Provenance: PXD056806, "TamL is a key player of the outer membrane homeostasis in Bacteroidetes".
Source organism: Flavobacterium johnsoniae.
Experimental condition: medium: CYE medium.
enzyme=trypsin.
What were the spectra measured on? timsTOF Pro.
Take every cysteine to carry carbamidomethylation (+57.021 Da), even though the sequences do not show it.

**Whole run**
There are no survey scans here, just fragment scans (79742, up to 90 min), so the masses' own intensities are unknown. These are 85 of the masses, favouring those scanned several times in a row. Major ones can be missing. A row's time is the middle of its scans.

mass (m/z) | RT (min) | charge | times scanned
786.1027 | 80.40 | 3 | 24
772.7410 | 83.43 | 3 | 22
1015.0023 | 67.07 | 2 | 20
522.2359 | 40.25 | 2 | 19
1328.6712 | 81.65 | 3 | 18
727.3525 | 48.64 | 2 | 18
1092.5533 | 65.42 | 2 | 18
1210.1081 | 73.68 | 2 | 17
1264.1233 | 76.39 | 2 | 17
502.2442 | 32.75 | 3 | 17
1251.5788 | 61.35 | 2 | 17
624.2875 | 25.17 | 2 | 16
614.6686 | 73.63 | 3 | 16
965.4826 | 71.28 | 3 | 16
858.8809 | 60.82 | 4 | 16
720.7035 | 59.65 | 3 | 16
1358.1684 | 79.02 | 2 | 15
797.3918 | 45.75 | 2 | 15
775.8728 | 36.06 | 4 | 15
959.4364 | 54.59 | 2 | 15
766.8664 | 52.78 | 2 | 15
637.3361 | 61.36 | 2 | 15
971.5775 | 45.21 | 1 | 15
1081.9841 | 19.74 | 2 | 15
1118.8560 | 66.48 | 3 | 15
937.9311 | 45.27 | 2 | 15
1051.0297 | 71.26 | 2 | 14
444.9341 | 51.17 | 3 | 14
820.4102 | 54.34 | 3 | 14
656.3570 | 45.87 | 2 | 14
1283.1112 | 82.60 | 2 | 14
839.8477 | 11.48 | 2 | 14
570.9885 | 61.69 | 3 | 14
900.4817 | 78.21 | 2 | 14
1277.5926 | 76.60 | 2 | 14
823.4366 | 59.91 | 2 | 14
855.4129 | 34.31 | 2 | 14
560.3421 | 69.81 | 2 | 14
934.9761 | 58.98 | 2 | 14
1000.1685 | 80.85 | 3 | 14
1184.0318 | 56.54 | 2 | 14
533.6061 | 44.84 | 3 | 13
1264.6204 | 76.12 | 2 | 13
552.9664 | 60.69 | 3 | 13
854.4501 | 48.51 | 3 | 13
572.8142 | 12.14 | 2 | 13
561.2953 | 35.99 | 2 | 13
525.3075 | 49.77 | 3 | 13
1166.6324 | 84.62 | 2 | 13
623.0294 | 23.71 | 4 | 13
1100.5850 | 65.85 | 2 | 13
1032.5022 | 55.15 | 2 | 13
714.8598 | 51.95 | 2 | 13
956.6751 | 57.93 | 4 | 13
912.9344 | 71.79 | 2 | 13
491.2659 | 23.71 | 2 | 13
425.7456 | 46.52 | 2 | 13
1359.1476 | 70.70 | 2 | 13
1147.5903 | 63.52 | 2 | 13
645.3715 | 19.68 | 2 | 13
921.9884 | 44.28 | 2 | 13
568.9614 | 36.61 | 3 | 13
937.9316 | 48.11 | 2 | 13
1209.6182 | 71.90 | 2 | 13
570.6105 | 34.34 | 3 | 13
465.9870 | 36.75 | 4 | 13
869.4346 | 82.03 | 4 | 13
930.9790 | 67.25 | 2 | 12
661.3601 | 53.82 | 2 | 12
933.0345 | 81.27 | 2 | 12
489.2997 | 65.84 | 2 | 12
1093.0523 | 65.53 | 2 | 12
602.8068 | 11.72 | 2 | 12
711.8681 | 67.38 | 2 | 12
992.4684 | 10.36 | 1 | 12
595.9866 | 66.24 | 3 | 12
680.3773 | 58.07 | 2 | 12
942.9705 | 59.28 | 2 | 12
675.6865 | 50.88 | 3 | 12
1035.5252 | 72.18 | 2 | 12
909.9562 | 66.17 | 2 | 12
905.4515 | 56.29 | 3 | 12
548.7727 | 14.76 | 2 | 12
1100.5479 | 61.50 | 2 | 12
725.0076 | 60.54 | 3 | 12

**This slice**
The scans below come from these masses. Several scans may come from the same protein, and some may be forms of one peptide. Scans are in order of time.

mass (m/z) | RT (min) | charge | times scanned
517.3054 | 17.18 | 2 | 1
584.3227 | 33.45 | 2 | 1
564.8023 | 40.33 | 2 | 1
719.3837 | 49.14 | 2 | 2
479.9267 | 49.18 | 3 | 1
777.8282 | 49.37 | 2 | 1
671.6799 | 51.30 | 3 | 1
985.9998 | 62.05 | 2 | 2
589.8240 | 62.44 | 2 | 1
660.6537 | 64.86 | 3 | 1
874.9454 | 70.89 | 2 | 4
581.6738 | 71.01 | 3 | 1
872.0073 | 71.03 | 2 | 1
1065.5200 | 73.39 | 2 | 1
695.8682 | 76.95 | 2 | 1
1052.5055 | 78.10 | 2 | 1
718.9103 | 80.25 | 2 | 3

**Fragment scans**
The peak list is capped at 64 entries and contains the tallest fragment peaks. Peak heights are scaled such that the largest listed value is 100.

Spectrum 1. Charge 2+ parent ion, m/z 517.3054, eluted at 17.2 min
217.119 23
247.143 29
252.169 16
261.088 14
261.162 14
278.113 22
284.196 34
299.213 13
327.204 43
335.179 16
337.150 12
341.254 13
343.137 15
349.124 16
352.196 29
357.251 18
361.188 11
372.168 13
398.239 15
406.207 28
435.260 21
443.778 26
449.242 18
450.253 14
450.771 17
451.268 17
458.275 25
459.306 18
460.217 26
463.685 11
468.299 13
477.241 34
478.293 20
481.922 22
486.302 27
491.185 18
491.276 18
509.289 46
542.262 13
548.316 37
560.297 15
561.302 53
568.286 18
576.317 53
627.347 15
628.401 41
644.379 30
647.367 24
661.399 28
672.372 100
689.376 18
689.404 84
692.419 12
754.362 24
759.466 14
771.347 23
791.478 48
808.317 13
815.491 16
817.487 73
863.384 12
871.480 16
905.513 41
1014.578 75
First choice: KNYAVIKPT 0.99
Source protein: Outer membrane efflux protein (Fjoh_2733, A5FGB1)
Peak labels: 217.12 (y(2)); 628.40 (y(6)); 791.48 (y(7)); 905.51 (y(8)); 406.21 (b(3)); 477.24 (b(4)); 576.32 (b(5)); 689.40 (b(6)); 817.49 (b(7)); 327.20 (y(3)-H2O); 460.22 (b(4)-NH3); 672.37 (b(6)-NH3); 284.20 (int. AVI); 341.25 (int. VIK)

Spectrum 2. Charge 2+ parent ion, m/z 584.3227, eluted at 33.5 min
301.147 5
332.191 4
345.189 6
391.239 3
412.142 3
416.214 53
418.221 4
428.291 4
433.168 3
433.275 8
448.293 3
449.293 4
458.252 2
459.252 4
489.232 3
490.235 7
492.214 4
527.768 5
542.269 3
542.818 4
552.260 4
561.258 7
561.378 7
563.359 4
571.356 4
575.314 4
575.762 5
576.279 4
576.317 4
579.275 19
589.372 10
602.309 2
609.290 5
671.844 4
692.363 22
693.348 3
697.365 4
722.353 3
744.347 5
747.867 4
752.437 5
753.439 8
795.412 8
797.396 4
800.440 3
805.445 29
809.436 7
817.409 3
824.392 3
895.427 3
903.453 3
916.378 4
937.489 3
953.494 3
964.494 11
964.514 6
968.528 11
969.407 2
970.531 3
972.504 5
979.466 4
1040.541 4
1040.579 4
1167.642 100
First choice: not identified

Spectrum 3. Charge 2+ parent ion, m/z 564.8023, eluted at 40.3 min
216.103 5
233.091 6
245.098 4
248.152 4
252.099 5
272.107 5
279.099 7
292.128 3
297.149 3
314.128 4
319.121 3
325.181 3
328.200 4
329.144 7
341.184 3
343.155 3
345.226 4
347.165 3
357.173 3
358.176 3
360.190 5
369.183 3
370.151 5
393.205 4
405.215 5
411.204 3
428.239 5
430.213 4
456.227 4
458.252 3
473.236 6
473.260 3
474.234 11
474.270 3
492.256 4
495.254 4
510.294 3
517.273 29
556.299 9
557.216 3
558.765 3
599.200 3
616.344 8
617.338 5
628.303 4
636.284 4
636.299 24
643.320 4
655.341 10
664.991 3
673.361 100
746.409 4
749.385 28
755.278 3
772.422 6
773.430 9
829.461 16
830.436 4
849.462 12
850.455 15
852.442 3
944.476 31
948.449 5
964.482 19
First choice: ALDGVGVGDAVR 0.99
Source protein: Kynurenine 3-monooxygenase (kmo, A5FMP6)
Peak labels: 345.23 (y(3)); 517.27 (y(5)); 616.34 (y(6)); 673.36 (y(7)); 772.42 (y(8)); 829.46 (y(9)); 944.48 (y(10)); 357.17 (b(4)); 328.20 (y(3)-NH3); 655.34 (y(7)-H2O); 495.25 (b(6)-H2O); 556.30 (precursor-NH3²⁺); 329.14 (int. DGVG)

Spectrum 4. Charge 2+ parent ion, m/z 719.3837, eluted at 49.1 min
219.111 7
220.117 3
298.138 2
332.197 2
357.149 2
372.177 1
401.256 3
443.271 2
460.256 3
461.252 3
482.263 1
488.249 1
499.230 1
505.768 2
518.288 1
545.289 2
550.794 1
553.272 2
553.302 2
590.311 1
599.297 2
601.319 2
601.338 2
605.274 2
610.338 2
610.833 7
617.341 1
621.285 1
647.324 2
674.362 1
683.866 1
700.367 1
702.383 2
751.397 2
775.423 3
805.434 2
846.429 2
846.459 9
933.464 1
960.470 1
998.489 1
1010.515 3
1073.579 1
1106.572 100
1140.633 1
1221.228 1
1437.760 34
First choice: AFIPYAKEELEK 0.99
Source protein: Putative cysteine ligase BshC (bshC, A5F9Z4)
Peak labels: 518.29 (y(4)); 647.32 (y(5)); 775.42 (y(6)); 846.46 (y(7)); 1106.57 (y(9)); 610.34 (y(10)²⁺); 683.87 (y(11)²⁺); 219.11 (b(2)); 332.20 (b(3)); 601.32 (y(10)-H2O²⁺); 1437.76 (precursor); 372.18 (int. EEL); 460.26 (int. PYAK)

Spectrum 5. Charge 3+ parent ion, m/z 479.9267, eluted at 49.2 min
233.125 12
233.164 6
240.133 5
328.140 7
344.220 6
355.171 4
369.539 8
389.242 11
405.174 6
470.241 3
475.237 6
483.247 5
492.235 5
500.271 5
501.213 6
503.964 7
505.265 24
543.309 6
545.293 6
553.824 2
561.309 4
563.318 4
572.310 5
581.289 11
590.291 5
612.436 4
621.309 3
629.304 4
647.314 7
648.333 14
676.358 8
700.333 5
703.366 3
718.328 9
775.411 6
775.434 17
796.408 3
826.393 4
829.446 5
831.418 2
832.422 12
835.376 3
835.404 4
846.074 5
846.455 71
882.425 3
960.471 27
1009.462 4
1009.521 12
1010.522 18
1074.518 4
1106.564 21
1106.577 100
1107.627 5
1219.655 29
Same neutral mass as scan 4, at another charge and at about the same time. Shared peaks include that scan's y(5), y(6), y(7) and y(9).
First choice: AFIPYAKEELEK 0.99
Source protein: Putative cysteine ligase BshC (bshC, A5F9Z4)
Peak labels: 389.24 (y(3)); 647.31 (y(5)); 775.41 (y(6)); 846.46 (y(7)); 1009.52 (y(8)); 505.27 (y(8)²⁺); 1106.58 (y(9)); 1219.66 (y(10)); 500.27 (y(4)-H2O); 629.30 (y(5)-H2O); 829.45 (y(7)-NH3)

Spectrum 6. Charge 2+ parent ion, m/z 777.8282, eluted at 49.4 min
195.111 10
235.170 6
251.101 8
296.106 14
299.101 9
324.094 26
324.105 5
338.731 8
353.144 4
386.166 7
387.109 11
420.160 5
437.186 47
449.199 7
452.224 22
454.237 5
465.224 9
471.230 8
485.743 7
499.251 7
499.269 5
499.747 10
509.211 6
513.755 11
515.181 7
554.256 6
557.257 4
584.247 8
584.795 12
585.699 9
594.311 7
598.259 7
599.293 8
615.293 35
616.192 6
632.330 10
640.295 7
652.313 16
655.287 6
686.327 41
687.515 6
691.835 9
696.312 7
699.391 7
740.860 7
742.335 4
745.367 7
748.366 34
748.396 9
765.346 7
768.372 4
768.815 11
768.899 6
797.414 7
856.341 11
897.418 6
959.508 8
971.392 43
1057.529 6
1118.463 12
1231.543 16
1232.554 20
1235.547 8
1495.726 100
First choice: CYLFDNSSEEYK 0.90
Source protein: Predicted ABC-type ATPase (SAMN05444388_12332, A0A1M5W5T4)
Peak labels: 655.29 (y(5)); 742.34 (y(6)); 971.39 (y(8)); 1118.46 (y(9)); 1231.54 (y(10)); 324.11 (b(2)); 437.19 (b(3)); 584.25 (b(4)); 296.11 (a(2)); 768.82 (precursor-H2O²⁺); 1232.55 (y(10) iso1)

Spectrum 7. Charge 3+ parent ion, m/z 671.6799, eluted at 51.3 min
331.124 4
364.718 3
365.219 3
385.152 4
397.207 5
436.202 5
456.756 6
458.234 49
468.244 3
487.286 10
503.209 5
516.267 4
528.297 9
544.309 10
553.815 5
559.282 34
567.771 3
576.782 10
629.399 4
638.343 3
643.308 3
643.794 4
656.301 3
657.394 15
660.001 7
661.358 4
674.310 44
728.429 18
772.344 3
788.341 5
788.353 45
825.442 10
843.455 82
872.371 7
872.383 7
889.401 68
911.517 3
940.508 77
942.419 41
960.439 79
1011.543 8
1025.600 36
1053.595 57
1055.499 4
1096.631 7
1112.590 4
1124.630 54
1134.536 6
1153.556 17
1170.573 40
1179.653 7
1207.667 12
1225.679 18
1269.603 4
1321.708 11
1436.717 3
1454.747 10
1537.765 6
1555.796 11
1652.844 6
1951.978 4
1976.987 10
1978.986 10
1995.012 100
First choice: no peptide assigned

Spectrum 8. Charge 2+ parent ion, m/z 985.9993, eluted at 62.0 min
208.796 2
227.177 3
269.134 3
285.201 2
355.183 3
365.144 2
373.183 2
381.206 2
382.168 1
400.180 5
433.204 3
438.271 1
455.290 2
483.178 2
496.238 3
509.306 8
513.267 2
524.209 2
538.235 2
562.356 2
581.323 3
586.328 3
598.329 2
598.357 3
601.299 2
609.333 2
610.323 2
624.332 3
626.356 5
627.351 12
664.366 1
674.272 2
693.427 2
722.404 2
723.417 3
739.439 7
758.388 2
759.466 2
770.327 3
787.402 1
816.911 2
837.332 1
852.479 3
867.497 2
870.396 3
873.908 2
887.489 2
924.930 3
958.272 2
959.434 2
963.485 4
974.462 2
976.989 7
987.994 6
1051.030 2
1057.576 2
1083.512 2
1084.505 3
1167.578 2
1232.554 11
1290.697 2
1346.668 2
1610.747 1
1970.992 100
First choice: LLDNGLIMQGEYDAYKK 0.99
Source protein: YokE-like PH domain-containing protein (BKM63_07825, A0A1J7CMK0)
Peak labels: 438.27 (y(3)); 509.31 (y(4)); 624.33 (y(5)); 787.40 (y(6)); 1232.55 (y(10)); 758.39 (y(13)²⁺); 227.18 (b(2)); 513.27 (b(5)); 626.36 (b(6)); 739.44 (b(7)); 1083.51 (y(9)-H2O); 1084.51 (y(9)-NH3); 496.24 (b(5)-NH3); 609.33 (b(6)-NH3); 722.40 (b(7)-NH3); 852.48 (b(8)-H2O); 1167.58 (b(11)-NH3); 598.36 (a(6)); 976.99 (precursor-H2O²⁺); 1970.99 (precursor)

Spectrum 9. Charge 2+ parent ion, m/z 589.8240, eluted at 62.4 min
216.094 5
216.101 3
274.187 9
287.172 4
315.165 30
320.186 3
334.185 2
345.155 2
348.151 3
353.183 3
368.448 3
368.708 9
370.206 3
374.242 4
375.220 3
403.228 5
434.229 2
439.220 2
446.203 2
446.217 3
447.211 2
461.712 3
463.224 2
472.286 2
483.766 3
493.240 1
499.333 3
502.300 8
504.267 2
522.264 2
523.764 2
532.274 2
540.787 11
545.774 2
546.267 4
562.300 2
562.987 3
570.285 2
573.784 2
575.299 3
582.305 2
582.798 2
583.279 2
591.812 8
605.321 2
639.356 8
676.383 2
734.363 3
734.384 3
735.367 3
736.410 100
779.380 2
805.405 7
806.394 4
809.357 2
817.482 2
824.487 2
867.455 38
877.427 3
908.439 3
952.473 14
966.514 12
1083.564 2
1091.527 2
First choice: LIFAETLSER 0.90
Source protein: DEAD/DEAH box helicase (SAMN05444388_102627, A0A1M5JNT8)
Peak labels: 605.32 (y(5)); 734.36 (y(6)); 805.41 (y(7)); 952.47 (y(8)); 374.24 (b(3))

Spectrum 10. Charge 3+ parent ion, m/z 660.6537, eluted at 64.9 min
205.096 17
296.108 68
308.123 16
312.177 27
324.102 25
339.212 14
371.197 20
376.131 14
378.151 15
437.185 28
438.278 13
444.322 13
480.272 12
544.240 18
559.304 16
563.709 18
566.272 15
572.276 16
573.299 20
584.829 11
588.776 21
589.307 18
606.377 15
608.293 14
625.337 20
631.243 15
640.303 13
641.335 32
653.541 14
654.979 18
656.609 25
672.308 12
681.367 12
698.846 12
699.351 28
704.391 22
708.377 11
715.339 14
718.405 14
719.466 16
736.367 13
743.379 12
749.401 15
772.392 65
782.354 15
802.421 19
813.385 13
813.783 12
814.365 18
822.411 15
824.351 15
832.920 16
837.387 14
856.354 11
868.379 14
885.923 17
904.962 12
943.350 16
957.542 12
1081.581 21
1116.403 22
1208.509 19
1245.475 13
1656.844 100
Compared with scan 6, the neutral mass is about 425.30 Da heavier. The peaks in common include that scan's b(2) and b(3). Shifted by that mass: scan 6's y(10) to 1656.84 (y(14) here).
First choice: CYLFDNSSEEYKLIAK 0.90
Source protein: Predicted ABC-type ATPase (SAMN05444388_12332, A0A1M5W5T4)
Peak labels: 444.32 (y(4)); 641.34 (y(11)²⁺); 698.85 (y(12)²⁺); 772.39 (y(13)²⁺); 1656.84 (y(14)); 324.10 (b(2)); 437.19 (b(3)); 1245.48 (b(10)); 296.11 (a(2)); 654.98 (precursor-NH3³⁺)

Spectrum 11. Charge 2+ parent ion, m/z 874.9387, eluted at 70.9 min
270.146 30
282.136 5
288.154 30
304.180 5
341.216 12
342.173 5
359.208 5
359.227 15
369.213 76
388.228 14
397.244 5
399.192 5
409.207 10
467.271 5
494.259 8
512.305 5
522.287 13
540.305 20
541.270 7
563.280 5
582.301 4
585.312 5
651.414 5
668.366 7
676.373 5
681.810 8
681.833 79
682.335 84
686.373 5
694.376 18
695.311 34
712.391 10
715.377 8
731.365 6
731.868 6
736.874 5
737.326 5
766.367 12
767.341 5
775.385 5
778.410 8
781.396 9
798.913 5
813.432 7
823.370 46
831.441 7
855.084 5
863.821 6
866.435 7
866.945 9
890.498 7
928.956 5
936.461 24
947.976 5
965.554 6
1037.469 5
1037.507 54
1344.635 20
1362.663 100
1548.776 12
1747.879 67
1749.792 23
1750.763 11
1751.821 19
First choice: SLSVPDITLGANYDQR 0.99
Source protein: Outer membrane efflux protein (Fjoh_2733, A5FGB1)
Peak labels: 695.31 (y(5)); 823.37 (y(7)); 936.46 (y(8)); 1037.51 (y(9)); 1362.66 (y(12)); 681.83 (y(12)²⁺); 731.37 (y(13)²⁺); 1548.78 (y(14)); 831.44 (y(15)²⁺); 288.15 (b(3)); 712.39 (b(7)); 813.43 (b(8)); 1344.64 (y(12)-H2O); 766.37 (y(14)-NH3²⁺); 270.15 (b(3)-H2O); 369.21 (b(4)-H2O); 694.38 (b(7)-H2O); 866.44 (precursor-NH3²⁺); 397.24 (int. LSVP); 540.31 (int. PDITL); 682.34 (y(12)²⁺ iso1); 731.87 (y(13)²⁺ iso1)

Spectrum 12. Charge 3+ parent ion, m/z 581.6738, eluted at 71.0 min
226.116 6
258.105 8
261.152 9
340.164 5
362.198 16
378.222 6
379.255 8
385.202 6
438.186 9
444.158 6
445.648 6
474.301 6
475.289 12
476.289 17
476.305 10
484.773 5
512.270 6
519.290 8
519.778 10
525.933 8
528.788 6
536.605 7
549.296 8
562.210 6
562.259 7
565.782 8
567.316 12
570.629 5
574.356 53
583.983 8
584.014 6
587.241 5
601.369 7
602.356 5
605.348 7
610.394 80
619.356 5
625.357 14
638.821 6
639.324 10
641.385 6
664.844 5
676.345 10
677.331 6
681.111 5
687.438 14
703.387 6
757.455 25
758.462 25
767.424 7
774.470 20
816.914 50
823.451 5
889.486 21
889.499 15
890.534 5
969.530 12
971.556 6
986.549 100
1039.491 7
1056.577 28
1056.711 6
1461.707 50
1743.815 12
First choice: KPAITVFPDSIVLTNK 0.99
Source protein: YokE-like PH domain-containing protein (BKM63_07825, A0A1J7CMK0)
Peak labels: 261.15 (y(2)); 362.20 (y(3)); 475.29 (y(4)); 574.36 (y(5)); 687.44 (y(6)); 774.47 (y(7)); 889.50 (y(8)); 986.55 (y(9)); 567.32 (y(10)²⁺); 610.39 (b(6)); 757.46 (b(7)); 969.53 (b(9)); 1056.58 (b(10)); 528.79 (b(10)²⁺); 484.77 (y(9)-H2O²⁺); 519.78 (b(10)-H2O²⁺); 512.27 (int. PDSIV); 625.36 (int. PDSIVL)

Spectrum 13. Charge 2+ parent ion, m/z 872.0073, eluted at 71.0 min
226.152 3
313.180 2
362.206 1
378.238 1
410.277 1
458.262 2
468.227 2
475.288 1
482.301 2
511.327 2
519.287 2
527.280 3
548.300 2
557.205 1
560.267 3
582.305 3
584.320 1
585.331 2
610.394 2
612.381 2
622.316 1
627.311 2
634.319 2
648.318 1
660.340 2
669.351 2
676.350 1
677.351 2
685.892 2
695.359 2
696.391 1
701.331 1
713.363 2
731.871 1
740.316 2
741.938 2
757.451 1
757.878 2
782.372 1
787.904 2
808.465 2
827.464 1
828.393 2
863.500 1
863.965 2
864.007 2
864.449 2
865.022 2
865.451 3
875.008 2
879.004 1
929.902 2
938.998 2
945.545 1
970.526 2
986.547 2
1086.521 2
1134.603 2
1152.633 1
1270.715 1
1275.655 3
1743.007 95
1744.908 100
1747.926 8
Same neutral mass as scan 12, at another charge and at about the same time. Recurring here: scan 12's b(6), b(7), y(3), y(4) and y(9).
First choice: KPAITVFPDSIVLTNK 0.90
Source protein: YokE-like PH domain-containing protein (BKM63_07825, A0A1J7CMK0)
Peak labels: 362.21 (y(3)); 475.29 (y(4)); 986.55 (y(9)); 226.15 (b(2)); 410.28 (b(4)); 511.33 (b(5)); 610.39 (b(6)); 757.45 (b(7)); 585.33 (b(11)²⁺); 741.94 (b(14)²⁺); 458.26 (y(4)-NH3); 1152.63 (b(11)-NH3); 863.50 (precursor-NH3²⁺); 1743.01 (precursor); 864.01 (precursor-NH3²⁺ iso1)

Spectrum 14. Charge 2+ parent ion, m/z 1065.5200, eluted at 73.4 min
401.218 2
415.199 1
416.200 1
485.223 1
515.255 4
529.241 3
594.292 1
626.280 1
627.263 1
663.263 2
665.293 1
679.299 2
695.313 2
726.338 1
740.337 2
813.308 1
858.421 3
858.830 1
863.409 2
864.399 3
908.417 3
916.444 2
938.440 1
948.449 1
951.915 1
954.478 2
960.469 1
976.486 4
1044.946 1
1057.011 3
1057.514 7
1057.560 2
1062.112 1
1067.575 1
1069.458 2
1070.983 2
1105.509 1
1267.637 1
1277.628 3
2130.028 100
First choice: IWDNPNLTAELNAYNPER 0.99
Source protein: Outer membrane efflux protein (Fjoh_2733, A5FGB1)
Peak labels: 401.22 (y(3)); 515.26 (y(4)); 863.41 (y(7)); 976.49 (y(8)); 1105.51 (y(9)); 1277.63 (y(11)); 858.42 (y(15)²⁺); 415.20 (b(3)); 529.24 (b(4)); 740.34 (b(6)); 954.48 (b(8)); 1267.64 (b(11)); 1057.01 (precursor-NH3²⁺); 2130.03 (precursor); 1057.51 (precursor-NH3²⁺ iso1)

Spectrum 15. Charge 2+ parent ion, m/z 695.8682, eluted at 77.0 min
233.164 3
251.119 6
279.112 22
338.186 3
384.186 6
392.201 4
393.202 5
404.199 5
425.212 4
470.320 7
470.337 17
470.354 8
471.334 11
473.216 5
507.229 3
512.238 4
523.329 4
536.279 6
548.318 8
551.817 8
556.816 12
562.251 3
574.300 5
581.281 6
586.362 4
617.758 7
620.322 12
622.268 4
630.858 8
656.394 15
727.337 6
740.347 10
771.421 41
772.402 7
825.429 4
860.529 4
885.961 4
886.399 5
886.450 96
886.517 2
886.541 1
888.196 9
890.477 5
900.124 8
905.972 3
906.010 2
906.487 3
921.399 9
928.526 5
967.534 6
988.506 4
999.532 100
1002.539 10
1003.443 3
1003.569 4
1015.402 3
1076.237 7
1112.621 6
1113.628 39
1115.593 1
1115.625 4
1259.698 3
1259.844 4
First choice: MFILDDADPILK 0.99
Source protein: DEAD/DEAH box helicase (SAMN05444388_102627, A0A1M5JNT8)
Peak labels: 470.34 (y(4)); 656.39 (y(6)); 771.42 (y(7)); 886.45 (y(8)); 999.53 (y(9)); 1112.62 (y(10)); 556.82 (y(10)²⁺); 1259.70 (y(11)); 279.11 (b(2)); 392.20 (b(3)); 620.32 (b(5)); 921.40 (b(8)); 251.12 (a(2))

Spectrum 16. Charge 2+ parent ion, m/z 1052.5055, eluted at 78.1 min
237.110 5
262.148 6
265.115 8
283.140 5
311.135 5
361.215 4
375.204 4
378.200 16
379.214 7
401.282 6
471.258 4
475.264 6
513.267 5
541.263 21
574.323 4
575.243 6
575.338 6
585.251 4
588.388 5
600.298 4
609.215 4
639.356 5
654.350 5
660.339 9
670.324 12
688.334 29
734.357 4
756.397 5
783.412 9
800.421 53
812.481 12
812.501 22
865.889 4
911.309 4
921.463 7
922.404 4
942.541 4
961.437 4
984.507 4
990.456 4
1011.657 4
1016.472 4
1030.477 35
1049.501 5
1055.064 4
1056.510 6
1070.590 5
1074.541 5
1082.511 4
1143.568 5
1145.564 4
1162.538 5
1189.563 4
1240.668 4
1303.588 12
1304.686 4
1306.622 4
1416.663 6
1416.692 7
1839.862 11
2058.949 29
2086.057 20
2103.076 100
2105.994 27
First choice: TYLYFICIDDPEVNVSR 0.99
Source protein: Predicted ABC-type ATPase (SAMN05444388_12332, A0A1M5W5T4)
Peak labels: 262.15 (y(2)); 361.22 (y(3)); 475.26 (y(4)); 574.32 (y(5)); 800.42 (y(7)); 1030.48 (y(9)); 1143.57 (y(10)); 1303.59 (y(11)); 1416.69 (y(12)); 1839.86 (y(15)); 265.12 (b(2)); 378.20 (b(3)); 541.26 (b(4)); 688.33 (b(5)); 961.44 (b(7)); 1074.54 (b(8)); 1189.56 (b(9)); 670.32 (b(5)-H2O); 783.41 (b(6)-H2O); 1056.51 (b(8)-H2O); 513.27 (a(4)); 660.34 (a(5))

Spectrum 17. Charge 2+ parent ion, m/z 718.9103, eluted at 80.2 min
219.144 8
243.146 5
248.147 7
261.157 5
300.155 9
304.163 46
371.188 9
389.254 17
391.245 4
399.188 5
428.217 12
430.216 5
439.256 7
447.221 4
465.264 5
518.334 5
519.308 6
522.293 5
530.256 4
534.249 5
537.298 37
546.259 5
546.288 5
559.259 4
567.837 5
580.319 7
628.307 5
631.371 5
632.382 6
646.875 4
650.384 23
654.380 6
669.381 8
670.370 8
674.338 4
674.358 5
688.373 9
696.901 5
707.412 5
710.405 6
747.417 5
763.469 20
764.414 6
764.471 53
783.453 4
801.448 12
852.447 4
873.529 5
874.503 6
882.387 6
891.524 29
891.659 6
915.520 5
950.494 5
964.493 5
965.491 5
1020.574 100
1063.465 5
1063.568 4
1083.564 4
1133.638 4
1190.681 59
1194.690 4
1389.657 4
First choice: VFGIEQLIYLGGK 0.99
Source protein: Outer membrane efflux protein (Fjoh_2733, A5FGB1)
Peak labels: 261.16 (y(3)); 537.30 (y(5)); 650.38 (y(6)); 763.47 (y(7)); 891.52 (y(8)); 1020.57 (y(9)); 1133.64 (y(10)); 1190.68 (y(11)); 669.38 (y(12)²⁺); 304.16 (b(3)); 546.29 (b(5)); 674.36 (b(6)); 1063.57 (b(9)); 243.15 (y(3)-H2O); 874.50 (y(8)-NH3); 219.14 (a(2)); 710.41 (precursor-NH3²⁺); 300.16 (int. GIE); 371.19 (int. IEQ); 447.22 (int. FGIE)

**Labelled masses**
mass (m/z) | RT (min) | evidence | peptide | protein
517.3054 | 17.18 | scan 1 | KNYAVIKPT | Outer membrane efflux protein (A5FGB1)
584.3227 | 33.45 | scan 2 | not assigned | -
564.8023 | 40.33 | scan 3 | ALDGVGVGDAVR | kmo
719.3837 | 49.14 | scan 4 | AFIPYAKEELEK | bshC
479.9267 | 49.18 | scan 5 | AFIPYAKEELEK | bshC
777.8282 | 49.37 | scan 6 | CYLFDNSSEEYK | Predicted ABC-type ATPase (A0A1M5W5T4)
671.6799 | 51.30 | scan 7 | not assigned | -
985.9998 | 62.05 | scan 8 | LLDNGLIMQGEYDAYKK | YokE-like PH domain-containing protein (A0A1J7CMK0)
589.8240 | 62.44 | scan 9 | LIFAETLSER | DEAD/DEAH box helicase (A0A1M5JNT8)
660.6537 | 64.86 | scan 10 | CYLFDNSSEEYKLIAK | Predicted ABC-type ATPase (A0A1M5W5T4)
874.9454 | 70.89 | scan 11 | SLSVPDITLGANYDQR | Outer membrane efflux protein (A5FGB1)
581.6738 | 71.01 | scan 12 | KPAITVFPDSIVLTNK | YokE-like PH domain-containing protein (A0A1J7CMK0)
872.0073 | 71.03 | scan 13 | KPAITVFPDSIVLTNK | YokE-like PH domain-containing protein (A0A1J7CMK0)
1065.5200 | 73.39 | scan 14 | IWDNPNLTAELNAYNPER | Outer membrane efflux protein (A5FGB1)
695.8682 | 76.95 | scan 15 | MFILDDADPILK | DEAD/DEAH box helicase (A0A1M5JNT8)
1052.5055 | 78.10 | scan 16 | TYLYFICIDDPEVNVSR | Predicted ABC-type ATPase (A0A1M5W5T4)
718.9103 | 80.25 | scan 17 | VFGIEQLIYLGGK | Outer membrane efflux protein (A5FGB1)

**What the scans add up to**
- Scans 1, 11, 14 and 17: 4 peptides of Outer membrane efflux protein (Fjoh_2733, A5FGB1). These scans cover residues 58-75, 88-100, 266-281 and 344-352 of its 415 residues.
- Scans 6, 10 and 16: 3 peptides of Predicted ABC-type ATPase (SAMN05444388_12332, A0A1M5W5T4). These scans cover residues 150-166 and 204-219 of its 247 residues.
- Scans 8, 12 and 13: 2 peptides of YokE-like PH domain-containing protein (BKM63_07825, A0A1J7CMK0). These scans cover residues 43-58 and 216-232 of its 238 residues.
- Scans 9 and 15: 2 peptides of DEAD/DEAH box helicase (SAMN05444388_102627, A0A1M5JNT8). These scans cover residues 145-156 and 176-185 of its 221 residues.